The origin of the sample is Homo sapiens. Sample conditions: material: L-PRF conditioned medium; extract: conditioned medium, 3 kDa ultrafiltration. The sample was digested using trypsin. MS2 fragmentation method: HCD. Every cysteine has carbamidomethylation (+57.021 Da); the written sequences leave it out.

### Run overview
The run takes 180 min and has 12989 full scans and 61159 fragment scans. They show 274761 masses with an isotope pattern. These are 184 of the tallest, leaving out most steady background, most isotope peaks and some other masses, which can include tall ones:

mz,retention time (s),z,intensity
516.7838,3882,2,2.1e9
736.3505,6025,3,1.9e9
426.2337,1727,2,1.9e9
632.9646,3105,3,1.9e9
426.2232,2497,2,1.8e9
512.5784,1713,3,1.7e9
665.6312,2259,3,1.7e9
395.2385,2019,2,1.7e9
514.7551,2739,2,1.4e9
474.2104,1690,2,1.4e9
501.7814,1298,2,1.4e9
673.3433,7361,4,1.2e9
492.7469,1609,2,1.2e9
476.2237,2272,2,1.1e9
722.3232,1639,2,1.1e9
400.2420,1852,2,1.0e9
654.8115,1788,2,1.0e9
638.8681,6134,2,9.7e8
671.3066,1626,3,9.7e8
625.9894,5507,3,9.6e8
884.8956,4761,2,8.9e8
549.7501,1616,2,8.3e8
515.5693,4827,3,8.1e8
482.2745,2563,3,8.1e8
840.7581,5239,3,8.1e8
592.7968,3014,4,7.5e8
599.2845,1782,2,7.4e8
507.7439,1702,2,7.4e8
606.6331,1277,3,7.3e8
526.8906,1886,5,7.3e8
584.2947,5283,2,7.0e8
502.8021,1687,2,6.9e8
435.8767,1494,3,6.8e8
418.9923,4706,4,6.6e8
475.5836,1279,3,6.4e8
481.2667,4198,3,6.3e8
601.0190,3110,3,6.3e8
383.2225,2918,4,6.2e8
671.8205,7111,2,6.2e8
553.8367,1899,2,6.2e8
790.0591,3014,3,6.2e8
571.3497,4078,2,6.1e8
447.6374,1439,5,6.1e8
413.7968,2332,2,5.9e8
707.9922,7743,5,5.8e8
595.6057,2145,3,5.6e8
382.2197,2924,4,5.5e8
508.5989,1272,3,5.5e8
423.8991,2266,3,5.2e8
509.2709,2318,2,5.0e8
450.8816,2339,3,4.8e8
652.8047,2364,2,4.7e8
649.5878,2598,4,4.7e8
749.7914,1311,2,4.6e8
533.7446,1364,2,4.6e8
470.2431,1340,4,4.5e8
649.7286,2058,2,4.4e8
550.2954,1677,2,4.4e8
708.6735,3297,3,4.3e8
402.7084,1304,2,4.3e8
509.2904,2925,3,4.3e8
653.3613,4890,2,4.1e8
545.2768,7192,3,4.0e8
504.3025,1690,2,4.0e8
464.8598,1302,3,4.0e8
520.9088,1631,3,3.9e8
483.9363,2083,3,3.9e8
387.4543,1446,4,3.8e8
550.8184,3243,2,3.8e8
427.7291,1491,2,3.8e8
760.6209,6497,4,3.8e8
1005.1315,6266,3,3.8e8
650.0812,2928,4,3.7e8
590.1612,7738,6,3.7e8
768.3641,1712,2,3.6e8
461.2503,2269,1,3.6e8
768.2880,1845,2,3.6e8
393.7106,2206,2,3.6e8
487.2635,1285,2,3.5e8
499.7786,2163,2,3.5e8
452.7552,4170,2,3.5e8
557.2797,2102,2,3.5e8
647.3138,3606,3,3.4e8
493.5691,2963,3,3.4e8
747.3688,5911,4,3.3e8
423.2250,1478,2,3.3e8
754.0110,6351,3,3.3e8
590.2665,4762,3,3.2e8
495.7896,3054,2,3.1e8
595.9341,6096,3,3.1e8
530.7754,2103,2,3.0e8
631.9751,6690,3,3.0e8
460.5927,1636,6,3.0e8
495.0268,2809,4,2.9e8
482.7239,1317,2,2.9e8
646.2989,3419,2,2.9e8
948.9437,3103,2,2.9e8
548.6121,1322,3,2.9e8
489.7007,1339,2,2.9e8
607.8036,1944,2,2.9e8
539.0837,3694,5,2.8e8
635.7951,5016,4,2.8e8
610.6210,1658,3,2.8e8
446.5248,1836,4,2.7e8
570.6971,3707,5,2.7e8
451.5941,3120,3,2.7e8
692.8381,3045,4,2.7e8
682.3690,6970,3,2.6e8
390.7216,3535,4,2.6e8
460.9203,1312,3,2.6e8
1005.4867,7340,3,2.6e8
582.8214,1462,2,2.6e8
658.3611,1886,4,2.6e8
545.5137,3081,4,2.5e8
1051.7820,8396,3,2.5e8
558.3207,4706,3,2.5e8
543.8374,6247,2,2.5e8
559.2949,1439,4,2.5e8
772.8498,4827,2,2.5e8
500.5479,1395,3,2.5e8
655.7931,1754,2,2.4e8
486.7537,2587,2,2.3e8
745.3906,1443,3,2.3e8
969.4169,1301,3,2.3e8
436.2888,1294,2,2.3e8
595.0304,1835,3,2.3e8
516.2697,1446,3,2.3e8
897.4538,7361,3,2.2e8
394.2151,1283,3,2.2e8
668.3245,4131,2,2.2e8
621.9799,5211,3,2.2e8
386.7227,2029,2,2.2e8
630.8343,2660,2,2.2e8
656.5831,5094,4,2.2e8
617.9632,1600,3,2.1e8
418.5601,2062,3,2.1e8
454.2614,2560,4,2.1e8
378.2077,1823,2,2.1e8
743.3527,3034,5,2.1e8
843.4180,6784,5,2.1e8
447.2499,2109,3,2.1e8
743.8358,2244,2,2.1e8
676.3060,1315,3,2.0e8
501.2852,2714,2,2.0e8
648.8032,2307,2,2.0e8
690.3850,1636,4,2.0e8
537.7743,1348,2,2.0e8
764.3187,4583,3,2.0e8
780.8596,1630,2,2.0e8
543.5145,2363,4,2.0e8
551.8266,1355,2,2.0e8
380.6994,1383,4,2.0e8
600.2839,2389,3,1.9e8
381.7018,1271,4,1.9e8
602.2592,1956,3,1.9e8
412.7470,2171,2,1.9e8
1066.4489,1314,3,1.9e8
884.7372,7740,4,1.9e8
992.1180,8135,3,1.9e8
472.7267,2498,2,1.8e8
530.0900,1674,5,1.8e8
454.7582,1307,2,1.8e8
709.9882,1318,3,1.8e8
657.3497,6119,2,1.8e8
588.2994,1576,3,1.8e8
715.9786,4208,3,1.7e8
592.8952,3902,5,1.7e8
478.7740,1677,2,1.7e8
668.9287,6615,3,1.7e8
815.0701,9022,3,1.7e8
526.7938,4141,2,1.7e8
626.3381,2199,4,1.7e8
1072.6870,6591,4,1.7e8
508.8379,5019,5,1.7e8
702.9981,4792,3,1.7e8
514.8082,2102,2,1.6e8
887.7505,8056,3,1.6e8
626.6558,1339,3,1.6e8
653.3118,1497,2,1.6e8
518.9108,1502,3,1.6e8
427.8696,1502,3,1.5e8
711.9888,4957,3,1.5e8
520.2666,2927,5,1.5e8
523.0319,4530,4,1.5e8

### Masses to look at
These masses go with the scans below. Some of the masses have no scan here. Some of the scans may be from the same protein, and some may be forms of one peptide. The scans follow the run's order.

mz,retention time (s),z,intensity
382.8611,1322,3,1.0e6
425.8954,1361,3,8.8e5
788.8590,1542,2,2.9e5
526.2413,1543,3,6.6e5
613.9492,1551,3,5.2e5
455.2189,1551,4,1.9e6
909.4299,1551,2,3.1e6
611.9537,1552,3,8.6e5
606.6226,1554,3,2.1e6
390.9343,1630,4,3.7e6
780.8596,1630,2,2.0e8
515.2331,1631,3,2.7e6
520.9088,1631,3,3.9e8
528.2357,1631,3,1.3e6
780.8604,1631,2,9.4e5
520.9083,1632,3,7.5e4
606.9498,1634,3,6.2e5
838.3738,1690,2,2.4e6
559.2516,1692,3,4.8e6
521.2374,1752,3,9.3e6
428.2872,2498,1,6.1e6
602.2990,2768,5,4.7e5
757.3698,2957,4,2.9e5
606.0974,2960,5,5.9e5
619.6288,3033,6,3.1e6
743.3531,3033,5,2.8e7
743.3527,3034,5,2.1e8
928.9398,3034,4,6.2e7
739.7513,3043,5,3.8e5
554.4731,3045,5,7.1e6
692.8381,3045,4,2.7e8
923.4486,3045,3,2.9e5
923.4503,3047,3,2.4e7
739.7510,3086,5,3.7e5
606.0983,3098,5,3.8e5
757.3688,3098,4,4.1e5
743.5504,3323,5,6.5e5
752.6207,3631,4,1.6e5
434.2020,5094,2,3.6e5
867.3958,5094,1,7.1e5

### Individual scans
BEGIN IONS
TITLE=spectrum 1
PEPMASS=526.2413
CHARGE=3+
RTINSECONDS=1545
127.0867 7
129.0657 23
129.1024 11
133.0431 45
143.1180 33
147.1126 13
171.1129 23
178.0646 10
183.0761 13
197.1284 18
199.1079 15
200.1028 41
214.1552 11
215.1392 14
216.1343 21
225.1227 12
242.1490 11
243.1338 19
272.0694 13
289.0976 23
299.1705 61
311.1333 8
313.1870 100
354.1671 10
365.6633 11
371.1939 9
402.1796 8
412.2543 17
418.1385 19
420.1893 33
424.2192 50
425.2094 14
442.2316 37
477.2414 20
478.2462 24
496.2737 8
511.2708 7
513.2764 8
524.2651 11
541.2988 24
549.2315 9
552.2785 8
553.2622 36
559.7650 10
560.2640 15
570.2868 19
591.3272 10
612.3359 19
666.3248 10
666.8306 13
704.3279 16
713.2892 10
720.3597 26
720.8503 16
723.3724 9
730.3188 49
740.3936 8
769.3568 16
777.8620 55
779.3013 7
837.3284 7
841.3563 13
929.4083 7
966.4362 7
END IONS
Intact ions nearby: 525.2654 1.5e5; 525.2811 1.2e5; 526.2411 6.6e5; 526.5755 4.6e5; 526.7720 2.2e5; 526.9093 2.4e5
Rank 1: VAQLEAQCQEP(ox)CK (prob. 0.90)
Interpreted peaks: 313.1870 int(AQL), 299.1705 b3, 730.3188 y12-18^2, 133.0431 immonium C(cam), 442.2316 int(AQLE), 420.1893 y3, 143.1180 a2, 541.2988 b5, 171.1129 b2, 418.1385 int(CQE), 612.3359 b6, 412.2543 b4, 147.1126 y1, 129.1024 y1-18, 524.2651 b5-17, 723.3724 b7-17, 371.1939 int(QLE), 549.2315 y4, 402.1796 y3-18, 740.3936 b7, 837.3284 y6

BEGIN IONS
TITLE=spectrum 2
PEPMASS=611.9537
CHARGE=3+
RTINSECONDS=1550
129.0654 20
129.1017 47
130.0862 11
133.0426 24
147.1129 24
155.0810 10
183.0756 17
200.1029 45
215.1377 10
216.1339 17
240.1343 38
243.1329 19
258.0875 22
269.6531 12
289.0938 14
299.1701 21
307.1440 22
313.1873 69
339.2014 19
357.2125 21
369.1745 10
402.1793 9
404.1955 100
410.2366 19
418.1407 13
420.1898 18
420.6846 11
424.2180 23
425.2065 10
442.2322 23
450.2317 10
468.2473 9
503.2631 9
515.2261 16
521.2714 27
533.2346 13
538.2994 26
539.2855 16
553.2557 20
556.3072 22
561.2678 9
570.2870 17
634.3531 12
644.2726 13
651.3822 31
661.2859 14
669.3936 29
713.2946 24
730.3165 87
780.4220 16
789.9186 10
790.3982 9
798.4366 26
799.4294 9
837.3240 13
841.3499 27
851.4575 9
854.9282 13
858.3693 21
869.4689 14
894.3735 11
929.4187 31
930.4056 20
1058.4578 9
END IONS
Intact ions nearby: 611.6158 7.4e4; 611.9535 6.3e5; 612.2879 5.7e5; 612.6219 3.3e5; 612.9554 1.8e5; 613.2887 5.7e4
Rank 1: EKVAQLEAQCQEP(ox)CK (prob. 0.25)
Interpreted peaks: 730.3165 y12-18^2, 313.1873 int(AQL), 129.1017 y1-18, 240.1343 b2-18, 651.3822 b6-18, 669.3936 b6, 538.2994 b5-18, 798.4366 b7, 147.1129 y1, 133.0426 immonium C(cam), 442.2322 int(AQLE), 556.3072 b5, 307.1440 y2, 357.2125 b3, 299.1701 int(VAQ), 410.2366 b4-18, 339.2014 b3-18, 420.1898 y3, 780.4220 b7-18, 539.2855 b5-17, 869.4689 b8, 418.1407 int(CQE), 837.3240 y6, 269.6531 b5-18^2, 130.0862 y1-17, 851.4575 b8-18, 402.1793 y3-18

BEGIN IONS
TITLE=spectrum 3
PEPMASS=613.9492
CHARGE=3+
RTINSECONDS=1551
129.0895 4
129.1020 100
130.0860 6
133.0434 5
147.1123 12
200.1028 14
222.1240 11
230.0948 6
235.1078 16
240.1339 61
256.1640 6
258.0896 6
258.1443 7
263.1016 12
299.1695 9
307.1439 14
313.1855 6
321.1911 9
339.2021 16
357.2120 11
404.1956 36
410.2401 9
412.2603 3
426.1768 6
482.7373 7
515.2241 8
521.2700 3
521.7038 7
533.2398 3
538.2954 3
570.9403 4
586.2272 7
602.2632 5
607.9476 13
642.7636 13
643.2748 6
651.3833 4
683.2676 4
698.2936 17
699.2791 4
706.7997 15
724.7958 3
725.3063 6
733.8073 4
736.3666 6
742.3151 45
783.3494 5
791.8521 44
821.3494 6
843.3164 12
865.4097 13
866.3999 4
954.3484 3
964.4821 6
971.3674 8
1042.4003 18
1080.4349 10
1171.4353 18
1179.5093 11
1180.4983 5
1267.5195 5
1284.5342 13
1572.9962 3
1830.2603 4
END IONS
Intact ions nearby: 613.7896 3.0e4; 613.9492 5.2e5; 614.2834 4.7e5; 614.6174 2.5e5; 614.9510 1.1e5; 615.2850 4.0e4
Rank 1: EKVAQLEAQCQEPCK with a sodium ion in place of a proton (+21.982 Da) (unlocalised) (prob. 0.90)
Interpreted peaks: 129.1020 y1-18, 240.1339 b2-18, 742.3151 y12^2, 791.8521 y13^2, 404.1956 y3, 1042.4003 y8, 1171.4353 y9, 698.2936 y11-17^2, 339.2021 b3-18, 706.7997 y11^2, 200.1028 int(AQ), 307.1439 y2, 1284.5342 y10, 642.7636 y10^2, 607.9476 precursor-18^3, 147.1123 y1, 843.3164 y6, 357.2120 b3, 299.1695 int(VAQ), 410.2401 b4-18, 971.3674 y7, 521.7038 y8^2, 586.2272 y9^2, 258.1443 b2, 258.0896 int(PC), 130.0860 y1-17, 313.1855 int(AQL), 230.0948 int(PC-28), 783.3494 y13-17^2, 1267.5195 y10-17, 133.0434 immonium C(cam), 683.2676 y5, 733.8073 y12-17^2, 651.3833 b6-18, 538.2954 b5-18, 954.3484 y7-17

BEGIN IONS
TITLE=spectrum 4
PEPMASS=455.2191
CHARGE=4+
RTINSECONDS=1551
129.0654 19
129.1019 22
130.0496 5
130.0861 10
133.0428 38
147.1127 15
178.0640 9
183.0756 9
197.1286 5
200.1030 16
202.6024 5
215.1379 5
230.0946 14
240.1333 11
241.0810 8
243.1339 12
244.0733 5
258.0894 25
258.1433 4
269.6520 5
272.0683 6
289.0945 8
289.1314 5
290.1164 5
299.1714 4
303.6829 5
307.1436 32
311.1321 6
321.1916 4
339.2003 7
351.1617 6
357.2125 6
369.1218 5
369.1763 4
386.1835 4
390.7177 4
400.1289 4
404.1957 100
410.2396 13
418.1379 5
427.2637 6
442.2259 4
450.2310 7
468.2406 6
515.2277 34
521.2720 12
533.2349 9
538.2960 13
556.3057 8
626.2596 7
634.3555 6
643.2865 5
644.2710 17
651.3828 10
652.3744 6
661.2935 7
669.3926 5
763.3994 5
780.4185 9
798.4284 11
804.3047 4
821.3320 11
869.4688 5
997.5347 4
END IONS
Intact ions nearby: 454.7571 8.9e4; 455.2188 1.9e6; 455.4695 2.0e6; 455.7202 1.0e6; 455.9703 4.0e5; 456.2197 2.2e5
Compared with scan 3, the neutral mass is about 21.98 Da lighter. The peaks in common include scan 3's b2, b3, y1, y2 and y3. Moved by the same mass: that scan's y5 to 661.2935, y6 to 821.3320.
Rank 1: EKVAQLEAQCQEPCK (prob. 0.99)
Interpreted peaks: 404.1957 y3, 133.0428 immonium C(cam), 515.2277 y4-18, 307.1436 y2, 258.0894 int(PC), 129.1019 y1-18, 644.2710 y5-17, 200.1030 int(AQ), 147.1127 y1, 230.0946 int(PC-28), 410.2396 b4-18, 538.2960 b5-18, 243.1339 int(LE), 240.1333 b2-18, 821.3320 y6, 798.4284 b7, 130.0861 y1-17, 651.3828 b6-18, 533.2349 y4, 780.4185 b7-18, 289.0945 int(QC), 556.3057 b5, 339.2003 b3-18, 661.2935 y5, 427.2637 int(KVAQ), 652.3744 b6-17, 357.2125 b3, 290.1164 y2-17, 669.3926 b6, 202.6024 y3^2, 289.1314 y2-18, 418.1379 int(CQE), 869.4688 b8, 215.1379 int(LE-28), 269.6520 b5-18^2, 643.2865 y5-18, 390.7177 b7-18^2, 258.1433 b2, 400.1289 int(CQE-18), 997.5347 b9, 299.1714 int(VAQ), 442.2259 int(AQLE), 804.3047 y6-17, 386.1835 y3-18

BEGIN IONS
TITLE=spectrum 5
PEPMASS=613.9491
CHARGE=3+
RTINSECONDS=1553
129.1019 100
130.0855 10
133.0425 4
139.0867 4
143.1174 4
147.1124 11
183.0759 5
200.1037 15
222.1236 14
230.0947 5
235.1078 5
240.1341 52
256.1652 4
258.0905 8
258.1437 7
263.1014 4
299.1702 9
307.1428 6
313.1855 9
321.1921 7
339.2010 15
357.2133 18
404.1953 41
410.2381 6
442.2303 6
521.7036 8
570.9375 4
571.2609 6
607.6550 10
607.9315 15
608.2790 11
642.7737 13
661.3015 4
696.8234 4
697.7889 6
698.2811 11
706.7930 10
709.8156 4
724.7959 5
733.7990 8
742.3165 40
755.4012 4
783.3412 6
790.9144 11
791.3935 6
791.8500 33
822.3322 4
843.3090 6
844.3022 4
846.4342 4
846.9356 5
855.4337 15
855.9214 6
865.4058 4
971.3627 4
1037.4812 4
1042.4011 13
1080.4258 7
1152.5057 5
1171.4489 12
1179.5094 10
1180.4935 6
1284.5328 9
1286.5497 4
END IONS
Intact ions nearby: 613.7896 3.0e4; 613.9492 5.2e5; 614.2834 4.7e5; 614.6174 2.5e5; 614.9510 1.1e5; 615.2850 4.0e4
Same precursor as scan 3 and at about the same time. The peaks in common include that scan's y8, y8^2, y9, y10, y10^2, y11^2, y12^2 and y13^2.
Rank 1: EKVAQLEAQCQEPCK, carrying a sodium ion in place of a proton (+21.982 Da) at an undetermined site (prob. 0.90)
Interpreted peaks: 129.1019 y1-18, 240.1341 b2-18, 404.1953 y3, 742.3165 y12^2, 791.8500 y13^2, 357.2133 b3, 339.2010 b3-18, 200.1037 int(AQ), 642.7737 y10^2, 1042.4011 y8, 1171.4489 y9, 698.2811 y11-17^2, 147.1124 y1, 608.2790 precursor-17^3, 706.7930 y11^2, 130.0855 y1-17, 313.1855 int(AQL), 299.1702 int(VAQ), 1284.5328 y10, 733.7990 y12-17^2, 258.0905 int(PC), 521.7036 y8^2, 258.1437 b2, 783.3412 y13-17^2, 307.1428 y2, 410.2381 b4-18, 843.3090 y6, 697.7889 y11-18^2, 442.2303 int(AQLE), 230.0947 int(PC-28), 971.3627 y7, 133.0425 immonium C(cam), 709.8156 b12-18^2, 570.9375 y14^3

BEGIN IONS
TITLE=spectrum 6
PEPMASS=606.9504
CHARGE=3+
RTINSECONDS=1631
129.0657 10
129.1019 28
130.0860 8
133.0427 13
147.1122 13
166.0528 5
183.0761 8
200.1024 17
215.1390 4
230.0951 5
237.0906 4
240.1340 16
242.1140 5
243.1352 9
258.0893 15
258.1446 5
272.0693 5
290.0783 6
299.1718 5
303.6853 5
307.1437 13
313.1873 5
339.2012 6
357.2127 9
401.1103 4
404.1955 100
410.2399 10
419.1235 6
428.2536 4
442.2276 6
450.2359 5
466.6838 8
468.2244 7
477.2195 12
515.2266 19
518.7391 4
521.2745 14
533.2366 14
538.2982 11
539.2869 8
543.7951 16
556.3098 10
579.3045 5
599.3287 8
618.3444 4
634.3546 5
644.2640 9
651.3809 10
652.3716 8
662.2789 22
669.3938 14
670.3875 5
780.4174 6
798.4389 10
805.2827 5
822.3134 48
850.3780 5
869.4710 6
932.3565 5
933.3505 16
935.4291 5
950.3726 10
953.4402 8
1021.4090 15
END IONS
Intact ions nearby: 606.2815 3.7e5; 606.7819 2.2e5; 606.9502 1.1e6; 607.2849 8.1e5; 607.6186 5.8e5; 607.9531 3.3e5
Against scan 4, the neutral mass is about 0.98 Da heavier. Shared peaks include that scan's b5, b6, b7, b8, y1, y2, y3 and y4. Shifted by that mass: that scan's y5 to 662.2789, y6 to 822.3134.
Rank 1: EKVAQLEAQCQ(deam)EPCK (prob. 0.99)
Interpreted peaks: 404.1955 y3, 822.3134 y6, 129.1019 y1-18, 662.2789 y5, 515.2266 y4-18, 200.1024 int(AQ), 933.3505 y7-17, 240.1340 b2-18, 1021.4090 y8, 258.0893 int(PC), 669.3938 b6, 533.2366 y4, 307.1437 y2, 133.0427 immonium C(cam), 147.1122 y1, 538.2982 b5-18, 651.3809 b6-18, 798.4389 b7, 950.3726 y7, 556.3098 b5, 410.2399 b4-18, 644.2640 y5-18, 243.1352 int(LE), 357.2127 b3, 130.0860 y1-17, 652.3716 b6-17, 539.2869 b5-17, 466.6838 y7-18^2, 290.0783 int(CQ(deam)), 419.1235 int(CQ(deam)E), 869.4710 b8, 339.2012 b3-18, 780.4174 b7-18, 442.2276 int(AQLE), 230.0951 int(PC-28), 258.1446 b2, 299.1718 int(VAQ), 932.3565 y7-18, 313.1873 int(AQL), 805.2827 y6-17, 215.1390 int(LE-28), 401.1103 int(CQ(deam)E-18), 428.2536 b4

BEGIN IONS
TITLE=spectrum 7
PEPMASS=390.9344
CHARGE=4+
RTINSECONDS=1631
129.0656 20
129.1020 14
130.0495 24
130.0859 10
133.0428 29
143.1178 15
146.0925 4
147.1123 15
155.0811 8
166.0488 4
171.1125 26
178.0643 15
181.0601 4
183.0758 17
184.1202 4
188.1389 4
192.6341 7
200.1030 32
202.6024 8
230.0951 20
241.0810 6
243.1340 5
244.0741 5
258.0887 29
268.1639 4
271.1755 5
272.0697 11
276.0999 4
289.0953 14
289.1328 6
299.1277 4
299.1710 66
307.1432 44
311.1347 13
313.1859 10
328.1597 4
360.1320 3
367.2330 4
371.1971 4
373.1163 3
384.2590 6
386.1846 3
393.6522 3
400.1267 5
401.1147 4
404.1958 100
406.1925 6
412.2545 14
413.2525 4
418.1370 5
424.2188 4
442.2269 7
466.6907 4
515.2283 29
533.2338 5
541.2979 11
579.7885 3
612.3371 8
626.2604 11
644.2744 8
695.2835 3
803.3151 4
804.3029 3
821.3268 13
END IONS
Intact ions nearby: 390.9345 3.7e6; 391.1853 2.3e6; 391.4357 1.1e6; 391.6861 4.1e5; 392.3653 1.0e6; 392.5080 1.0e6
Compared with scan 1, this peptide measures about 15.99 Da lighter. Recurring here: scan 1's b2, b3, b4, b5, b6 and y1. Moved by the same mass: scan 1's y3 to 404.1958, y4 to 533.2338, y6 to 821.3268.
Rank 1: VAQLEAQCQEPCK (prob. 0.99)
Interpreted peaks: 404.1958 y3, 299.1710 b3, 307.1432 y2, 200.1030 int(AQ), 133.0428 immonium C(cam), 515.2283 y4-18, 258.0887 int(PC), 171.1125 b2, 230.0951 int(PC-28), 147.1123 y1, 143.1178 a2, 412.2545 b4, 289.0953 int(QC), 129.1020 y1-18, 821.3268 y6, 541.2979 b5, 313.1859 int(AQL), 130.0859 y1-17, 612.3371 b6, 202.6024 y3^2, 644.2744 y5-17, 442.2269 int(AQLE), 384.2590 a4, 289.1328 y2-18, 418.1370 int(CQE), 533.2338 y4, 243.1340 int(LE), 271.1755 a3, 400.1267 int(CQE-18), 803.3151 y6-18, 360.1320 int(AQC), 804.3029 y6-17, 386.1846 y3-18

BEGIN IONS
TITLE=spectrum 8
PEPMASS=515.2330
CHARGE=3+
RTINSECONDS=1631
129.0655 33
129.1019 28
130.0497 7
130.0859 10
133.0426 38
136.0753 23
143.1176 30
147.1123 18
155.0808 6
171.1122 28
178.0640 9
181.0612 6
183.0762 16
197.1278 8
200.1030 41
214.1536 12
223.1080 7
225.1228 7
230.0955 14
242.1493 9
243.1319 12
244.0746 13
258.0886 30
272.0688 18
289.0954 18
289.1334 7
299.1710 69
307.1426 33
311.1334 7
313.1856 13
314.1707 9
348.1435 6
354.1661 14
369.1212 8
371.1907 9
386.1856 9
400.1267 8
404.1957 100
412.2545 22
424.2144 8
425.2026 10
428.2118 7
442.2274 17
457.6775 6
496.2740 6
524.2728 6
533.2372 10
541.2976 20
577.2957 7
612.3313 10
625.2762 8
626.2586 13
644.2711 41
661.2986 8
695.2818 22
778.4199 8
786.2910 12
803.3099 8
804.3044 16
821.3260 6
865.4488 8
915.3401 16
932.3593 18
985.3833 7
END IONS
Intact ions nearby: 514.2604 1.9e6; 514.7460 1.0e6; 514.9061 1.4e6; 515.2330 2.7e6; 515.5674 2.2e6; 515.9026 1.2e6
Rank 1: none found

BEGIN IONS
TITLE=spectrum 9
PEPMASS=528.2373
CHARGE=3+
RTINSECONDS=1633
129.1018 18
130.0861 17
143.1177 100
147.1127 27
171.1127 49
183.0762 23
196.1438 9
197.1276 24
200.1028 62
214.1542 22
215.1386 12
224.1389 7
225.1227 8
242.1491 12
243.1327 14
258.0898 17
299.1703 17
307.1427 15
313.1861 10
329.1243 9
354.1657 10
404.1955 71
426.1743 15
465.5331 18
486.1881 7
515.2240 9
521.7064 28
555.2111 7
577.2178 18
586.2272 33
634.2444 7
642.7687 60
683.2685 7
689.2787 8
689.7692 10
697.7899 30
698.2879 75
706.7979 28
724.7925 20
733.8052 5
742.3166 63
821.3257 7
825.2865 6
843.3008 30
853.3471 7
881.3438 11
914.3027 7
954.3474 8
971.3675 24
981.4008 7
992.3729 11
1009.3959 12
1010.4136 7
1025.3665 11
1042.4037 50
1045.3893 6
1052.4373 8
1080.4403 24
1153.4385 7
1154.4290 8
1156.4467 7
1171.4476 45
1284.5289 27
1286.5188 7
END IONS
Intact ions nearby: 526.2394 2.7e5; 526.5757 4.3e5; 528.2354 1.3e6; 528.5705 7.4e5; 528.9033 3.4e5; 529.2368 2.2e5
Compared with scan 7, this peptide measures about 21.98 Da heavier. Recurring here: scan 7's b2, b3, y1, y2 and y3. Moved by the same mass: that scan's y6 to 843.3008.
Rank 1: VAQLEAQCQEPCK and a sodium ion in place of a proton (+21.982 Da), position not fixed by the fragments (prob. 0.90)
Interpreted peaks: 143.1177 a2, 698.2879 y11-17^2, 404.1955 y3, 742.3166 y12^2, 200.1028 int(AQ), 642.7687 y10^2, 1042.4037 y8, 171.1127 b2, 1171.4476 y9, 586.2272 y9^2, 843.3008 y6, 697.7899 y11-18^2, 706.7979 y11^2, 521.7064 y8^2, 1284.5289 y10, 147.1127 y1, 971.3675 y7, 214.1542 int(QL-28), 577.2178 y9-18^2, 129.1018 y1-18, 299.1703 b3, 130.0861 y1-17, 258.0898 int(PC), 307.1427 y2, 243.1327 int(LE), 242.1491 int(QL), 215.1386 int(LE-28), 313.1861 int(AQL), 954.3474 y7-17, 225.1227 int(LE-18), 1154.4290 y9-17, 1153.4385 y9-18, 486.1881 y7^2, 733.8052 y12-17^2

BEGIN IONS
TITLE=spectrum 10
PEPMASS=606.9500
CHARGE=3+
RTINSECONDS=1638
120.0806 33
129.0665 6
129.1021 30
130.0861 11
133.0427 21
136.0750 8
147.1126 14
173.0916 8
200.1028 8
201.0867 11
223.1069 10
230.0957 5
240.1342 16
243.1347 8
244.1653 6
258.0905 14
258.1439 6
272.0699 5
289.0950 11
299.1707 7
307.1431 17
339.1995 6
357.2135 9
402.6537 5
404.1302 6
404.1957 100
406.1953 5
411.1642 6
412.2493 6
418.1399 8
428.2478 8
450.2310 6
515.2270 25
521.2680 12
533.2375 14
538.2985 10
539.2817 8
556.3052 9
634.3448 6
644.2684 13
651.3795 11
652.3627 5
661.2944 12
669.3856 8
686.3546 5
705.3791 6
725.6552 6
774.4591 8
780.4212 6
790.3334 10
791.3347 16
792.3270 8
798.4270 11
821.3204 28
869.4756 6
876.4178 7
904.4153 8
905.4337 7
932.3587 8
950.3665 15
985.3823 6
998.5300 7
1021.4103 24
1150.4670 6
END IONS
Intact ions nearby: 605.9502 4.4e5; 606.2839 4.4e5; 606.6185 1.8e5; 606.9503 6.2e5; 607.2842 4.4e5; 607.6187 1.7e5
The same precursor as scan 6 and at about the same time. A modification may sit on another residue here, which would move the fragments between the two sites. Shared peaks include scan 6's b7, b8, y1, y2, y3, y4, y7 and y8.
Rank 1: EKVAQLEAQ(deam)CQEPCK (prob. 0.99)
Interpreted peaks: 404.1957 y3, 129.1021 y1-18, 821.3204 y6, 515.2270 y4-18, 1021.4103 y8, 133.0427 immonium C(cam), 307.1431 y2, 240.1342 b2-18, 950.3665 y7, 533.2375 y4, 147.1126 y1, 258.0905 int(PC), 644.2684 y5-17, 661.2944 y5, 130.0861 y1-17, 651.3795 b6-18, 201.0867 int(EA), 798.4270 b7, 289.0950 int(CQ), 538.2985 b5-18, 556.3052 b5, 357.2135 b3, 932.3587 y7-18, 418.1399 int(Q(deam)CQ), 539.2817 b5-17, 243.1347 int(LE), 173.0916 int(EA-28), 428.2478 b4, 200.1028 int(AQ), 669.3856 b6, 998.5300 b9, 299.1707 int(VAQ), 780.4212 b7-18, 1150.4670 y9, 869.4756 b8, 339.1995 b3-18, 258.1439 b2, 411.1642 y6^2, 230.0957 int(PC-28), 402.6537 y6-17^2, 652.3627 b6-17

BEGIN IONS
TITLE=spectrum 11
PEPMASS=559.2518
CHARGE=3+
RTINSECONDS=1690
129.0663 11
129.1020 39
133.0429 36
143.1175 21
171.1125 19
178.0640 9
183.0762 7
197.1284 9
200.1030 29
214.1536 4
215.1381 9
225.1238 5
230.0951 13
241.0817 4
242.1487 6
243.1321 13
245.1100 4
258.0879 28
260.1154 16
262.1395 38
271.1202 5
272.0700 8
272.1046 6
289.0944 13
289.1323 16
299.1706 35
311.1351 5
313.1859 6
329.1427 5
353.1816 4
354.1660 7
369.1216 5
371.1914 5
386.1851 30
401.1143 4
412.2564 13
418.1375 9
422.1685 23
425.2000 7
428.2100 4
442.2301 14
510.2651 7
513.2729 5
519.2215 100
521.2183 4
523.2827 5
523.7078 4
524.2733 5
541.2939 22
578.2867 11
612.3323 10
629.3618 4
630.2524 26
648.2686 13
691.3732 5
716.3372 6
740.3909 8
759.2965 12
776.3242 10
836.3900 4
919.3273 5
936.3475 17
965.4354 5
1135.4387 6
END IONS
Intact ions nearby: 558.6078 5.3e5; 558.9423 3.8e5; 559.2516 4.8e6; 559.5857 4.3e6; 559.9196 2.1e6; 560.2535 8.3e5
Against scan 7, this peptide measures about 115.03 Da heavier. Shared peaks include that scan's b2, b3, b4, b5 and b6. Moved by the same mass, divided by the ion's charge: that scan's y1 to 262.1395 (y2 here), y2 to 422.1685 (y3 here), y3 to 519.2215 (y4 here), y3^2 to 260.1154 (y4^2 here), y4 to 648.2686 (y5 here).
Rank 1: VAQLEAQCQEPCKD (prob. 0.99)
Interpreted peaks: 519.2215 y4, 262.1395 y2, 133.0429 immonium C(cam), 299.1706 b3, 386.1851 int(PCK), 200.1030 int(AQ), 258.0879 int(PC), 630.2524 y5-18, 422.1685 y3, 541.2939 b5, 143.1175 a2, 171.1125 b2, 936.3475 y7, 260.1154 y4^2, 289.1323 int(CK), 442.2301 int(AQLE), 230.0951 int(PC-28), 412.2564 b4, 648.2686 y5, 243.1321 int(LE), 289.0944 int(QC), 759.2965 y6-17, 612.3323 b6, 776.3242 y6, 418.1375 int(CQE), 215.1381 int(LE-28), 740.3909 b7, 242.1487 int(QL), 1135.4387 y9, 313.1859 int(AQL), 311.1351 int(EAQ-18), 371.1914 int(QLE), 919.3273 y7-17, 225.1238 int(LE-18), 329.1427 int(EAQ), 523.2827 b5-18, 524.2733 b5-17, 214.1536 int(QL-28), 353.1816 int(QLE-18), 523.7078 y8-18^2, 245.1100 y2-17

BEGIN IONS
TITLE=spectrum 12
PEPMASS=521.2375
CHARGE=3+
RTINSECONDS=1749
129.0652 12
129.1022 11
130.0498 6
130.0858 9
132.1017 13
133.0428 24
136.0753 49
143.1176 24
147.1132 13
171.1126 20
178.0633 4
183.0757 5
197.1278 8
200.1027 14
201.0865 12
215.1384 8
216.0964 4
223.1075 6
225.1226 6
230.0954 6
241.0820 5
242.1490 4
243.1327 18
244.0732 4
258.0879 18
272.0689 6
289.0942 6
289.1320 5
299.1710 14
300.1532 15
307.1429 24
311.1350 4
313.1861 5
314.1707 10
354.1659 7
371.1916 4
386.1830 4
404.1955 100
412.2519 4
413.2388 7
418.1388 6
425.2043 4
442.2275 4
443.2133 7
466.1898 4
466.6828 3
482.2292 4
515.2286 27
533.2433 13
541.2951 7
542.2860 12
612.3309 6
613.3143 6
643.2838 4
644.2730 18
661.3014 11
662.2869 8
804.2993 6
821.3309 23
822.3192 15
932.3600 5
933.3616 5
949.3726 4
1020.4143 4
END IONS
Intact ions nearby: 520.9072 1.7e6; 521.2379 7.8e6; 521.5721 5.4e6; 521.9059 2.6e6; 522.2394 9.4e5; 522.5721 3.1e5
Against scan 7, the neutral mass is about 0.98 Da heavier. Recurring here: scan 7's b2, y1, y2, y3, y4 and y6. Shifted by that mass: that scan's b3 to 300.1532, b4 to 413.2388, b5 to 542.2860, b6 to 613.3143.
Rank 1: VAQ(deam)LEAQCQEPCK (prob. 0.80); alternatively VAQLEAQCQEPCK selected as M+1 (prob. 0.10)
Interpreted peaks (first sequence): 404.1955 y3, 515.2286 precursor-18^3, 133.0428 immonium C(cam), 143.1176 a2, 307.1429 y2, 821.3309 y6, 171.1126 b2, 243.1327 int(Q(deam)L), 644.2730 y5-17, 258.0879 int(PC), 300.1532 b3, 200.1027 int(AQ), 533.2433 y4, 147.1132 y1, 542.2860 b5, 201.0865 int(AQ(deam)), 129.1022 y1-18, 661.3014 y5, 314.1707 int(AQ(deam)L), 130.0858 y1-17, 215.1384 int(Q(deam)L-28), 413.2388 b4, 443.2133 int(AQ(deam)LE), 230.0954 int(PC-28), 613.3143 b6, 804.2993 y6-17, 289.0942 int(QC), 418.1388 int(CQE), 933.3616 y7-17 13C, 289.1320 y2-18, 932.3600 y7-17, 643.2838 y5-18, 1020.4143 y8, 466.1898 y7-18^2, 949.3726 y7, 442.2275 int(LEAQ), 386.1830 y3-18, 466.6828 y7-17^2

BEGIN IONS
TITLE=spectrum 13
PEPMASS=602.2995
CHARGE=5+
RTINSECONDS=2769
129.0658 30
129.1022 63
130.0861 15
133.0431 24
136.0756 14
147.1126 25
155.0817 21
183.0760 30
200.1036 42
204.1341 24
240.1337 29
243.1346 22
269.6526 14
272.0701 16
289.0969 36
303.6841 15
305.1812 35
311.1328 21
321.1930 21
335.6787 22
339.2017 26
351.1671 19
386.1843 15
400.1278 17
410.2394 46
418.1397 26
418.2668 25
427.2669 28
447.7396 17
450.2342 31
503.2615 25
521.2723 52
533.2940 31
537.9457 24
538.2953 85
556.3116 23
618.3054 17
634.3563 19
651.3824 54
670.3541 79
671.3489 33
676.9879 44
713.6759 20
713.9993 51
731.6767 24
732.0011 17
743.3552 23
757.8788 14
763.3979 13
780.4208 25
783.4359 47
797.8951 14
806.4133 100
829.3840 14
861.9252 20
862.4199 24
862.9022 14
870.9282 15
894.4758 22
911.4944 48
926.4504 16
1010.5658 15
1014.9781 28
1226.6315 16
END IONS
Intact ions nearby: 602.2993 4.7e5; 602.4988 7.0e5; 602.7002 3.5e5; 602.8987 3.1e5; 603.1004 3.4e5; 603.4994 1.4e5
Rank 1: (pyro)-EKVAQLEAQCQEPCKDTVQIHDITGK (prob. 0.75)
Interpreted peaks: 806.4133 y14^2, 538.2953 b5, 670.3541 y6, 129.1022 y1-18, 651.3824 b6, 521.2723 b5-17, 911.4944 y8, 783.4359 y7, 410.2394 b4, 676.9879 y17^3, 200.1036 int(AQ), 289.0969 int(QC), 305.1812 y3, 533.2940 y5, 240.1337 b2, 427.2669 int(KVAQ), 1014.9781 y17^2, 339.2017 b3, 418.1397 int(CQE), 418.2668 y4, 780.4208 b7, 147.1126 y1, 204.1341 y2, 537.9457 y14^3, 133.0431 immonium C(cam), 862.4199 y15-17^2, 556.3116 y10^2, 743.3552 y19^3, 243.1346 int(LE), 335.6787 y6^2, 894.4758 y8-17, 321.1930 b3-18, 861.9252 y15-18^2, 634.3563 b6-17, 400.1278 int(CQE-18), 447.7396 y8-17^2, 926.4504 y16-17^2, 1226.6315 y11, 870.9282 y15^2, 386.1843 int(PCK), 1010.5658 y9, 130.0861 y1-17, 757.8788 y13^2, 797.8951 y14-17^2, 269.6526 b5^2, 763.3979 b7-17

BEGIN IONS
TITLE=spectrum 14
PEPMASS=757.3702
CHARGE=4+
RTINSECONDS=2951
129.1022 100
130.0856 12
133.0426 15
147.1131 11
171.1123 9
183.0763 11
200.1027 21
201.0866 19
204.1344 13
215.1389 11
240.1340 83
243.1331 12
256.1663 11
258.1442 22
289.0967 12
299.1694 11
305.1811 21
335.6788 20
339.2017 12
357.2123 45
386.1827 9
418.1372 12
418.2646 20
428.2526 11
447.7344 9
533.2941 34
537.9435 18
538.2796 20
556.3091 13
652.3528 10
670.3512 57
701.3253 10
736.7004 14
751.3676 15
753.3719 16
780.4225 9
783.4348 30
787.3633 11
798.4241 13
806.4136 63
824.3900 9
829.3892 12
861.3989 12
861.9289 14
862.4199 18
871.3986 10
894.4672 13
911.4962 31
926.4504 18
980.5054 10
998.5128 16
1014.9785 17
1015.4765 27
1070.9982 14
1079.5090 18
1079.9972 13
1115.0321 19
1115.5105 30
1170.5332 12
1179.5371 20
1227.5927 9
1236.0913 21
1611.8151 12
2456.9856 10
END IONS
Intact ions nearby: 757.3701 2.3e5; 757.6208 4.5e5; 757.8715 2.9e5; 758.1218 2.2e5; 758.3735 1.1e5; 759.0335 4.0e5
Relative to scan 6, this peptide measures about 1207.62 Da heavier. Shared peaks include scan 6's b2, b3, b4, b5, b7 and y1. Shifted by that mass: scan 6's y3 to 1611.8151 (y14 here).
Rank 1: EKVAQLEAQ(deam)CQEPCKDTVQIHDITGK (prob. 0.98)
Interpreted peaks: 129.1022 y1-18, 240.1340 b2-18, 806.4136 y14^2, 670.3512 y6, 357.2123 b3, 533.2941 y5, 911.4962 y8, 783.4348 y7, 1015.4765 y17^2 13C, 258.1442 b2, 305.1811 y3, 1236.0913 y21^2, 200.1027 int(AQ), 418.2646 y4, 1179.5371 y20^2, 538.2796 y14^3 13C, 335.6788 y6^2, 1115.0321 y19^2, 201.0866 int(EA), 926.4504 y16-17^2, 862.4199 y15-17^2, 1079.5090 y18^2, 537.9435 y14^3, 1014.9785 y17^2, 998.5128 b9, 133.0426 immonium C(cam), 861.9289 y15-18^2, 1070.9982 y18-17^2, 556.3091 b5, 204.1344 y2, 894.4672 y8-17, 798.4241 b7, 243.1331 int(LE), 339.2017 b3-18, 418.1372 int(Q(deam)CQ), 130.0856 y1-17, 1611.8151 y14, 289.0967 int(CQ), 1170.5332 b20-17^2, 215.1389 int(IT), 428.2526 b4, 183.0763 int(EA-18), 299.1694 int(VAQ), 147.1131 y1, 701.3253 int(PCKDTV), 980.5054 b9-18, 171.1123 int(VA), 824.3900 y21^3, 780.4225 b7-18, 447.7344 y8-17^2, 386.1827 int(PCK)

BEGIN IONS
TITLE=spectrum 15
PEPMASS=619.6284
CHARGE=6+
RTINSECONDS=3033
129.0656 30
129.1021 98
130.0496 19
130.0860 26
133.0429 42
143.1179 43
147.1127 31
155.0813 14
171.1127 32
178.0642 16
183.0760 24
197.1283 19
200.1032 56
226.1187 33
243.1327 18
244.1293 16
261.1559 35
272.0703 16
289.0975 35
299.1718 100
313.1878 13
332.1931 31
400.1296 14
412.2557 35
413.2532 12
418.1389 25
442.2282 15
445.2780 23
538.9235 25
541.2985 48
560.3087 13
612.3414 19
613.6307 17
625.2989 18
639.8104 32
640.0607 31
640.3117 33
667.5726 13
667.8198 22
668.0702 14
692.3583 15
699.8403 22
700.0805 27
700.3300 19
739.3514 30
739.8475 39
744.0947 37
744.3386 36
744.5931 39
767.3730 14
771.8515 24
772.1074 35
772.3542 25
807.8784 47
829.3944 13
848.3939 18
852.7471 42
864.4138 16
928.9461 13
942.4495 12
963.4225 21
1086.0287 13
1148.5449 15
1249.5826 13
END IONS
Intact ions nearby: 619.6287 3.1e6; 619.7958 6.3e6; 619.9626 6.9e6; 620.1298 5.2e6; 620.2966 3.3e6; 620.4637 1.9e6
Relative to scan 11, this peptide measures about 2036.99 Da heavier. Shared peaks include that scan's b2, b3, b4, b5 and b6.
Rank 1: VAQLEAQCQEPCKDTVQIHDITGKDCQDIANK (prob. 0.99)
Interpreted peaks: 299.1718 b3, 129.1021 y1-18, 200.1032 int(AQ), 541.2985 b5, 807.8784 y14^2, 143.1179 a2, 133.0429 immonium C(cam), 852.7471 y22^3, 739.8475 y13^2 13C, 412.2557 b4, 289.0975 int(QC), 261.1559 y2, 171.1127 b2, 332.1931 y3, 147.1127 y1, 739.3514 y13^2, 130.0860 y1-17, 538.9235 y14^3, 418.1389 int(CQE), 772.3542 b13^2 13C, 771.8515 b13^2, 445.2780 y4, 963.4225 y8, 612.3414 b6, 848.3939 y7, 625.2989 y11^2, 243.1327 int(LE), 864.4138 y15^2, 244.1293 y2-17, 442.2282 int(AQLE), 1148.5449 y10, 400.1296 int(CQE-18), 1086.0287 y19^2, 560.3087 y5, 1249.5826 y11, 313.1878 int(AQL), 928.9461 precursor^4

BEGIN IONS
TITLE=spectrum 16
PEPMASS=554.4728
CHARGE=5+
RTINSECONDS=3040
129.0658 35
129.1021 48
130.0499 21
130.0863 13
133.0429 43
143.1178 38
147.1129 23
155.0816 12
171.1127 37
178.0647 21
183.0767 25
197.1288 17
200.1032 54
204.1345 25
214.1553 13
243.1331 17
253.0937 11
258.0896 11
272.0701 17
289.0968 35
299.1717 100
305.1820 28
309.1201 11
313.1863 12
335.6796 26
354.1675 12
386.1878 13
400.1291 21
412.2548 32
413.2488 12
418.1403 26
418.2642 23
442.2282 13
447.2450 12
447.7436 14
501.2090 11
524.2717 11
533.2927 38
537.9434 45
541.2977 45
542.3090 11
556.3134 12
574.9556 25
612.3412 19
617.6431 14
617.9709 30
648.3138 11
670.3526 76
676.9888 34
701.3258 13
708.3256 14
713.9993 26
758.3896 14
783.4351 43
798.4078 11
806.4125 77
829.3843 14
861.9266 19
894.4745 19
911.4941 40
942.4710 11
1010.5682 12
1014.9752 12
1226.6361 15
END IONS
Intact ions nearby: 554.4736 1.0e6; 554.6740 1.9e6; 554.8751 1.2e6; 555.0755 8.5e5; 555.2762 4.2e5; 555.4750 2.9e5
Compared with scan 15, the neutral mass is about 944.40 Da lighter. Shared peaks include that scan's b2, b3, b4, b5, b6 and y1. Shifted by that mass, divided by the ion's charge: scan 15's y11 to 305.1820 (y3 here), y14^2 to 335.6796 (y6^2 here), y22^3 to 537.9434 (y14^3 here).
Rank 1: VAQLEAQCQEPCKDTVQIHDITGK (prob. 0.99)
Interpreted peaks: 299.1717 b3, 806.4125 y14^2, 670.3526 y6, 200.1032 int(AQ), 129.1021 y1-18, 537.9434 y14^3, 541.2977 b5, 783.4351 y7, 133.0429 immonium C(cam), 911.4941 y8, 533.2927 y5, 143.1178 a2, 171.1127 b2, 289.0968 int(QC), 676.9888 y17^3, 412.2548 b4, 305.1820 y3, 418.1403 int(CQE), 335.6796 y6^2, 204.1345 y2, 418.2642 y4, 147.1129 y1, 400.1291 int(CQE-18), 861.9266 y15-18^2, 612.3412 b6, 894.4745 y8-17, 243.1331 int(LE), 1226.6361 y11, 386.1878 int(PCK), 701.3258 int(PCKDTV), 130.0863 y1-17, 442.2282 int(AQLE), 556.3134 y10^2, 1010.5682 y9, 313.1863 int(AQL), 1014.9752 y17^2, 447.2450 y8-18^2, 258.0896 int(PC), 501.2090 int(PCKD), 253.0937 int(HD), 524.2717 b5-17

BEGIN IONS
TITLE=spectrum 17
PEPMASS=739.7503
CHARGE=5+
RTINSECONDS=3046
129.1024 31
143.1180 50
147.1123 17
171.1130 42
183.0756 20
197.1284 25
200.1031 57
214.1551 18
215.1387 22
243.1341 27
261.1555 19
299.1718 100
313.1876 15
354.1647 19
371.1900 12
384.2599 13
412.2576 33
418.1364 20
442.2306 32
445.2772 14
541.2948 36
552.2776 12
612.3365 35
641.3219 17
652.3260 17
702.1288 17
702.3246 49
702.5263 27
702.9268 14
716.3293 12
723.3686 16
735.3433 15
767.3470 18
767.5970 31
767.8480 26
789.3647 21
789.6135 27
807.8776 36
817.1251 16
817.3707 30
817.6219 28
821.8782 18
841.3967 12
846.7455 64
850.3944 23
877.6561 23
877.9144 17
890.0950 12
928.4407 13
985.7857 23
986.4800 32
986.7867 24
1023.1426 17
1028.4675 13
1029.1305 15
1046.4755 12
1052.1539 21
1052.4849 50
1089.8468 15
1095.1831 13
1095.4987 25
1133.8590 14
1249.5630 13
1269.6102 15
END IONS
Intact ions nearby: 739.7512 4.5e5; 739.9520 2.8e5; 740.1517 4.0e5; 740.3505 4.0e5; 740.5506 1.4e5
Rank 1: VAQLEAQCQEPCKDT(-h2o)VQIHDITGKDCQDIANK (prob. 0.20); alternatively VAQLEAQCQEPCKD(-h2o)TVQIHDITGKDCQDIANK (prob. 0.15)
Interpreted peaks (first sequence): 299.1718 b3, 846.7455 y22^3, 143.1180 a2, 1052.4849 y27^3 13C, 171.1130 b2, 807.8776 y14^2, 541.2948 b5, 612.3365 b6, 412.2576 b4, 442.2306 int(AQLE), 129.1024 y1-18, 985.7857 y25^3, 1052.1539 y27^3, 418.1364 int(CQE), 261.1555 y2, 652.3260 y17^3, 147.1123 y1, 723.3686 b7-17, 313.1876 int(AQL), 1269.6102 y22^2, 445.2772 y4, 384.2599 a4, 1095.1831 y28^3, 1249.5630 y11, 928.4407 y16^2, 1028.4675 b9, 371.1900 int(QLE)

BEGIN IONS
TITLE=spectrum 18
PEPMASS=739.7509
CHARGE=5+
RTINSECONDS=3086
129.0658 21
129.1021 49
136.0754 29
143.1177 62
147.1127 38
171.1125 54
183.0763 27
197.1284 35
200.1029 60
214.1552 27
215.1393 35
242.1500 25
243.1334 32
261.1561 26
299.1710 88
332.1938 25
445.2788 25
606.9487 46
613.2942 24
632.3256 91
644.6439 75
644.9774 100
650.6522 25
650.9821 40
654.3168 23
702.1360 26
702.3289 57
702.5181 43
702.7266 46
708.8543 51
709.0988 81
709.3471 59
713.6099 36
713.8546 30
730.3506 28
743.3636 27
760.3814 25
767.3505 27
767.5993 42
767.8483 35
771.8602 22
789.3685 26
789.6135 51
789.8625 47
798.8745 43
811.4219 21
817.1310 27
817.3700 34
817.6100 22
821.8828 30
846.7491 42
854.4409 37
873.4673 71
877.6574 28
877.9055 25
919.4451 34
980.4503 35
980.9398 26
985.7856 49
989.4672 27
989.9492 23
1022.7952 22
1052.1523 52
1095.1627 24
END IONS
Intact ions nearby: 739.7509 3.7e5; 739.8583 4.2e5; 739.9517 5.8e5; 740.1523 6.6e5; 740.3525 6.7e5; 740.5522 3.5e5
Rank 1: VAQLEAQCQEPCKDTVQIHDIT(-h2o)GKDCQDIANK (prob. 0.10); alternatively VAQLEAQCQEPCKDTVQIHDITGKD(-h2o)CQDIANK (prob. 0.10); alternatively VAQLEAQCQEPCKDTVQIHD(-h2o)ITGKDCQDIANK (prob. 0.10); alternatively VAQLEAQCQEPCKDTVQIHDITGKDCQD(-h2o)IANK (prob. 0.10)
Interpreted peaks (first sequence): 299.1710 b3, 143.1177 a2, 171.1125 b2, 1052.1523 y27^3, 985.7856 y25^3, 129.1021 y1-18, 789.8625 y14-18^2, 798.8745 y14^2, 846.7491 y22^3, 147.1127 y1, 919.4451 y16^2, 730.3506 y13^2, 261.1561 y2, 332.1938 y3, 445.2788 y4, 613.2942 y16^3, 1095.1627 y28^3, 771.8602 b13^2

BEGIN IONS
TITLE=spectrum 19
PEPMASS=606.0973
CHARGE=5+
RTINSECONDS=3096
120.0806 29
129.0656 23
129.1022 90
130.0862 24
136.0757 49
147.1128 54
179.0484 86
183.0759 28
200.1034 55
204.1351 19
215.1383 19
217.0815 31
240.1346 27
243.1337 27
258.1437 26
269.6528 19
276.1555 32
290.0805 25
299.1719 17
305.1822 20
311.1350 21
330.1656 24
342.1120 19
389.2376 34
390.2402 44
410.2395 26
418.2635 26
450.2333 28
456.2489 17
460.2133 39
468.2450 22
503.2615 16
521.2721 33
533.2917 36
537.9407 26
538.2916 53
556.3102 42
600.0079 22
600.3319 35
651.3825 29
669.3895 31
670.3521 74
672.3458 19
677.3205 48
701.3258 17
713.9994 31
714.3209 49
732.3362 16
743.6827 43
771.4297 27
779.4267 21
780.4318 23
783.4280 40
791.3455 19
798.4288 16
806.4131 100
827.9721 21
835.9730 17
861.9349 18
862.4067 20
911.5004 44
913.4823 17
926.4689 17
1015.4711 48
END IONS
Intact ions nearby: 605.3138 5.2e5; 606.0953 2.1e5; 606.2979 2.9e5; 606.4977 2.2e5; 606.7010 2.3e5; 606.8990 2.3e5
The same neutral mass as scan 14, at another charge, but 2 min later. A modification may sit on another residue here, which would move the fragments between the two sites. Recurring here: scan 14's y3, y4, y5, y6, y7, y8, y14^2 and y14^3.
Rank 1: EKVAQLEAQCQ(deam)EPCKDTVQIHDITGK (prob. 0.90); alternatively EKVAQLEAQ(deam)CQEPCKDTVQIHDITGK (prob. 0.05)
Interpreted peaks (first sequence): 806.4131 y14^2, 129.1022 y1-18, 670.3521 y6, 200.1034 int(AQ), 147.1128 y1, 538.2916 b5-18, 1015.4711 y17^2, 677.3205 y17^3, 911.5004 y8, 743.6827 y19^3, 556.3102 b5, 783.4280 y7, 533.2917 y5, 217.0815 int(DT), 669.3895 b6, 651.3825 b6-18, 243.1337 int(LE), 240.1346 b2-18, 418.2635 y4, 410.2395 b4-18, 258.1437 b2, 537.9407 y14^3, 290.0805 int(CQ(deam)), 330.1656 int(DIT), 130.0862 y1-17, 780.4318 b7-18, 305.1822 y3, 862.4067 y15-17^2, 215.1383 int(IT), 269.6528 b5-18^2, 204.1351 y2, 861.9349 y15-18^2, 299.1719 int(VAQ), 701.3258 int(PCKDTV), 456.2489 y8^2, 798.4288 b7

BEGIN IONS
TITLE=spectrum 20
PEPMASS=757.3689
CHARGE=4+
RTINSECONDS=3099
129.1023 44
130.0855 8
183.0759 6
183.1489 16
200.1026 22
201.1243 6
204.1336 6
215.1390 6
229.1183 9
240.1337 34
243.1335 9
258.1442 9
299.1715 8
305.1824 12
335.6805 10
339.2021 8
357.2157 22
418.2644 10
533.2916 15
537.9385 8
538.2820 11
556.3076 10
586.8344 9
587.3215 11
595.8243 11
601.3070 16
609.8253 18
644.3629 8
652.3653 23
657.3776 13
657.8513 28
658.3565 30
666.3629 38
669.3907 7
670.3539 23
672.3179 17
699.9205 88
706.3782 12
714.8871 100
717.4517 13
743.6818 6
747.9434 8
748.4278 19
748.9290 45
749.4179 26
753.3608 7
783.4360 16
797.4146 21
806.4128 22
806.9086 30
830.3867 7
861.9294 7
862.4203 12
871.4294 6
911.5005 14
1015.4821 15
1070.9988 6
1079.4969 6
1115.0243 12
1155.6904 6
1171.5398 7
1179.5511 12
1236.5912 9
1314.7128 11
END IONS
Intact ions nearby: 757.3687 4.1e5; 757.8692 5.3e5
The same neutral mass as scan 19, in a different charge state and at about the same time. Shared peaks include scan 19's y5, y6, y7, y8, y14^2, y14^3, y17^2 and y19^3.
Rank 1: EKVAQLEAQCQ(deam)EPCKDTVQIHDITGK (prob. 0.55); alternatively EKVAQLEAQ(deam)CQEPCKDTVQIHDITGK (prob. 0.15); alternatively EKVAQLEAQCQEPCKDTVQ(deam)IHDITGK (prob. 0.10)
Interpreted peaks (first sequence): 129.1023 y1-18, 240.1337 b2-18, 806.9086 y14^2 13C, 670.3539 y6, 652.3653 b6-17, 357.2157 b3, 806.4128 y14^2, 797.4146 y14-18^2, 783.4360 y7, 533.2916 y5, 1015.4821 y17^2, 911.5005 y8, 862.4203 y15-17^2, 305.1824 y3, 1115.0243 y19^2, 1179.5511 y20^2, 335.6805 y6^2, 418.2644 y4, 556.3076 b5, 258.1442 b2, 130.0855 y1-17, 537.9385 y14^3, 299.1715 int(VAQ), 339.2021 b3-18, 861.9294 y15-18^2, 669.3907 b6, 204.1336 y2, 1070.9988 y18-17^2, 1079.4969 y18^2, 201.1243 y4-17^2, 743.6818 y19^3

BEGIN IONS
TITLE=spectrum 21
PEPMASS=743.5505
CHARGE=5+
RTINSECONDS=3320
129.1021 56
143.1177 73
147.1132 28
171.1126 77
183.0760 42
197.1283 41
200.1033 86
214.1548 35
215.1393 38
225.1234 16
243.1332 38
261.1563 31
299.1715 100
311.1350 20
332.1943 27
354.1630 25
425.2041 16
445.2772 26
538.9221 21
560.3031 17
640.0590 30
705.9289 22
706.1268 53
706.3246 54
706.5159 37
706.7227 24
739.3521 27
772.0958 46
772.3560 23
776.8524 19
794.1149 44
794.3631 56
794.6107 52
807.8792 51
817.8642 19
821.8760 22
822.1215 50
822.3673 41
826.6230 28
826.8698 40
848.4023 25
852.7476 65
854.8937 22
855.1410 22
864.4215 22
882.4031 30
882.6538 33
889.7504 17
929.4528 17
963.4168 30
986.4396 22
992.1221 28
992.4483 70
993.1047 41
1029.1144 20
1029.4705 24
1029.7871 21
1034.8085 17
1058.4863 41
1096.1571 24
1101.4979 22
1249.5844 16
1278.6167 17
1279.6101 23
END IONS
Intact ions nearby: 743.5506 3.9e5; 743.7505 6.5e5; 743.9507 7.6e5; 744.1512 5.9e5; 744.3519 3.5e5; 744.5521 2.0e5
Rank 1: VAQLEAQ(deam)CQEPCKDTVQIHDITGKDCQDIANK (prob. 0.50); alternatively VAQLEAQCQ(deam)EPCKDTVQIHDITGKDCQDIANK (prob. 0.45)
Interpreted peaks (first sequence): 299.1715 b3, 171.1126 b2, 143.1177 a2, 852.7476 y22^3, 129.1021 y1-18, 807.8792 y14^2, 1058.4863 y27^3, 261.1563 y2, 963.4168 y8, 147.1132 y1, 739.3521 y13^2, 332.1943 y3, 445.2772 y4, 848.4023 y7, 1029.4705 b9, 772.3560 b13^2, 1101.4979 y28^3, 864.4215 y15^2, 538.9221 y14^3, 1034.8085 y26^3, 1278.6167 y22^2, 560.3031 y5, 1249.5844 y11

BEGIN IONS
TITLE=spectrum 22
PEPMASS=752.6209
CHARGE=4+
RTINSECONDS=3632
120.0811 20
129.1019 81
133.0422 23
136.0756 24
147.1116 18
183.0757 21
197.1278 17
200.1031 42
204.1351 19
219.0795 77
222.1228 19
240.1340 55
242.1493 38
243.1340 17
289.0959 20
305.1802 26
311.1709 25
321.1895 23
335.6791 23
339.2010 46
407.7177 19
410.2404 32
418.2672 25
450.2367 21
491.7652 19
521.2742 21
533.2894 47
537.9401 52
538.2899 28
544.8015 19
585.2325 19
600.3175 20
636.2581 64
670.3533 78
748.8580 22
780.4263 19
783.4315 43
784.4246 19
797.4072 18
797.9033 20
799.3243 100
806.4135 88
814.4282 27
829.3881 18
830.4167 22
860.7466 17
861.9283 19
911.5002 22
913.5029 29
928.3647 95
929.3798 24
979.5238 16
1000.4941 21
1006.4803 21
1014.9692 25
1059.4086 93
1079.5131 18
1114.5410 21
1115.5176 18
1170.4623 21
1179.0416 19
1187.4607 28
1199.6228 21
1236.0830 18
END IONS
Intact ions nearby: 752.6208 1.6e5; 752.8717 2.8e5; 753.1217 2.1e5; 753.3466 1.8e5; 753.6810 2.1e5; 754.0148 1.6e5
Relative to scan 19, the neutral mass is about 19.00 Da lighter. The peaks in common include scan 19's y3, y4, y5, y6, y7, y8, y14^2 and y14^3.
Rank 1: (pyro)-EKVAQLEAQCQEPCKDTVQIHDITGK (prob. 0.70)
Interpreted peaks: 806.4135 y14^2, 129.1019 y1-18, 670.3533 y6, 240.1340 b2, 537.9401 y14^3, 533.2894 y5, 339.2010 b3, 783.4315 y7, 200.1031 int(AQ), 242.1493 int(QL), 410.2404 b4, 538.2899 b5, 305.1802 y3, 1014.9692 y17^2, 418.2672 y4, 133.0422 immonium C(cam), 321.1895 b3-18, 335.6791 y6^2, 911.5002 y8, 1114.5410 y19^2, 521.2742 b5-17, 1006.4803 y17-17^2, 797.9033 y14-17^2, 289.0959 int(QC), 204.1351 y2, 780.4263 b7, 1179.0416 y20^2, 861.9283 y15-18^2, 222.1228 b2-18, 147.1116 y1, 797.4072 y14-18^2, 243.1340 int(LE), 979.5238 b9

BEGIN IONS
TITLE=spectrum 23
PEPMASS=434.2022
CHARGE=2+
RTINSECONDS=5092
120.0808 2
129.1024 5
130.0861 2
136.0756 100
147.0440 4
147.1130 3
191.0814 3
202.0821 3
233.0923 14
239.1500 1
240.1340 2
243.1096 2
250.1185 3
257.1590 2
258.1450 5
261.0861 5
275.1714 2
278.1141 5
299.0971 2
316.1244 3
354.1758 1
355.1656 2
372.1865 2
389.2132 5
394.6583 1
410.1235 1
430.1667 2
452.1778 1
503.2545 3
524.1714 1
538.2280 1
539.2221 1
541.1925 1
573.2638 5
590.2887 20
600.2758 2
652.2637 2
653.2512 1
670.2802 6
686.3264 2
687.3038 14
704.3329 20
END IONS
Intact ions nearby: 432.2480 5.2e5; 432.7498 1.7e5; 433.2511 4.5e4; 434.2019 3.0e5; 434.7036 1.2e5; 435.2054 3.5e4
Rank 1: YNSNNQK (prob. 0.99)
Interpreted peaks: 136.0756 immonium Y, 704.3329 y6, 590.2887 y5, 687.3038 y6-17, 261.0861 b2-17, 278.1141 b2, 258.1450 y2-17, 129.1024 y1-18, 389.2132 y3, 573.2638 y5-17, 503.2545 y4, 202.0821 int(NS), 147.1130 y1, 250.1185 a2, 316.1244 int(NSN), 257.1590 y2-18, 686.3264 y6-18, 275.1714 y2, 372.1865 y3-17, 130.0861 y1-17, 243.1096 int(NQ), 430.1667 int(NSNN)

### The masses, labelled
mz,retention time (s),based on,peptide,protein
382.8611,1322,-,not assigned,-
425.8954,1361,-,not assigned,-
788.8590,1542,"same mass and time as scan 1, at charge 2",VAQLEAQCQEP(ox)CK,FGG
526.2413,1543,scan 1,VAQLEAQCQEP(ox)CK,FGG
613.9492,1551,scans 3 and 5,"EKVAQLEAQCQEPCK plus a sodium ion in place of a proton (+21.982 Da), site not determined",FGG
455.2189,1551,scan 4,EKVAQLEAQCQEPCK,FGG
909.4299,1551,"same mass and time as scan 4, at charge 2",EKVAQLEAQCQEPCK,FGG
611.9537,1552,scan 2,EKVAQLEAQCQEP(ox)CK (only a guess),"FGG, if the peptide is right"
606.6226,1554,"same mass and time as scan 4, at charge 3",EKVAQLEAQCQEPCK,FGG
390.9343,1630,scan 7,VAQLEAQCQEPCK,FGG
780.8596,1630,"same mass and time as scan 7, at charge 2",VAQLEAQCQEPCK,FGG
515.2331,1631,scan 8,not assigned,-
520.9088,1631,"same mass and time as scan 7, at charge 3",VAQLEAQCQEPCK,FGG
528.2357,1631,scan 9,"VAQLEAQCQEPCK and a sodium ion in place of a proton (+21.982 Da), position not fixed by the fragments",FGG
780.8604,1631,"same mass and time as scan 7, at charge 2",VAQLEAQCQEPCK,FGG
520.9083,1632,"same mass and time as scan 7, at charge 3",VAQLEAQCQEPCK,FGG
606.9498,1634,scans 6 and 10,EKVAQLEAQCQ(deam)EPCK,FGG
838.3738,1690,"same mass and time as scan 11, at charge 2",VAQLEAQCQEPCKD,FGG
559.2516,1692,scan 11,VAQLEAQCQEPCKD,FGG
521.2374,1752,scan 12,VAQ(deam)LEAQCQEPCK (uncertain),FGG
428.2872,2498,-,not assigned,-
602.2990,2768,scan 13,(pyro)-EKVAQLEAQCQEPCKDTVQIHDITGK (uncertain),"FGG, if the peptide is right"
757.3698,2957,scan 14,EKVAQLEAQ(deam)CQEPCKDTVQIHDITGK,FGG
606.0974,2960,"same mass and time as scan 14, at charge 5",EKVAQLEAQ(deam)CQEPCKDTVQIHDITGK,FGG
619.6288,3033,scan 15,VAQLEAQCQEPCKDTVQIHDITGKDCQDIANK,FGG
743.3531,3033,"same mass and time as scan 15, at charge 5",VAQLEAQCQEPCKDTVQIHDITGKDCQDIANK,FGG
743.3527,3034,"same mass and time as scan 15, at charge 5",VAQLEAQCQEPCKDTVQIHDITGKDCQDIANK,FGG
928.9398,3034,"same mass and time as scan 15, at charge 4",VAQLEAQCQEPCKDTVQIHDITGKDCQDIANK,FGG
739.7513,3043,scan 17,VAQLEAQCQEPCKDT(-h2o)VQIHDITGKDCQDIANK (only a guess),"FGG, if the peptide is right"
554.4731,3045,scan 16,VAQLEAQCQEPCKDTVQIHDITGK,FGG
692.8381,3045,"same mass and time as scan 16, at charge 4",VAQLEAQCQEPCKDTVQIHDITGK,FGG
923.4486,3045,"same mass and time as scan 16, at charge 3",VAQLEAQCQEPCKDTVQIHDITGK,FGG
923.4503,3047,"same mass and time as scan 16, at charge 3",VAQLEAQCQEPCKDTVQIHDITGK,FGG
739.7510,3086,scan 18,VAQLEAQCQEPCKDTVQIHDIT(-h2o)GKDCQDIANK (only a guess),"FGG, if the peptide is right"
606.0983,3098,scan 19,EKVAQLEAQCQ(deam)EPCKDTVQIHDITGK (site uncertain),FGG
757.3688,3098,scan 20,EKVAQLEAQCQ(deam)EPCKDTVQIHDITGK (uncertain),"FGG, if the peptide is right"
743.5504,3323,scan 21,VAQLEAQ(deam)CQEPCKDTVQIHDITGKDCQDIANK (site uncertain),FGG
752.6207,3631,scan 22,(pyro)-EKVAQLEAQCQEPCKDTVQIHDITGK (uncertain),"FGG, if the peptide is right"
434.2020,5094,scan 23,YNSNNQK,FGG
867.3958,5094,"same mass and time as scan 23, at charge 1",YNSNNQK,FGG

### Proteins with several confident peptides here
- Scans 1, 3, 4, 5, 6, 7, 9, 10, 11, 12, 14, 15, 16, 19, 21 and 23: 7 peptides of Fibrinogen gamma chain (FGG, P02679). These scans cover residues 140-146 and 152-185 of its 453 residues. Scans 2, 13, 17, 18, 20 and 22 may belong here too.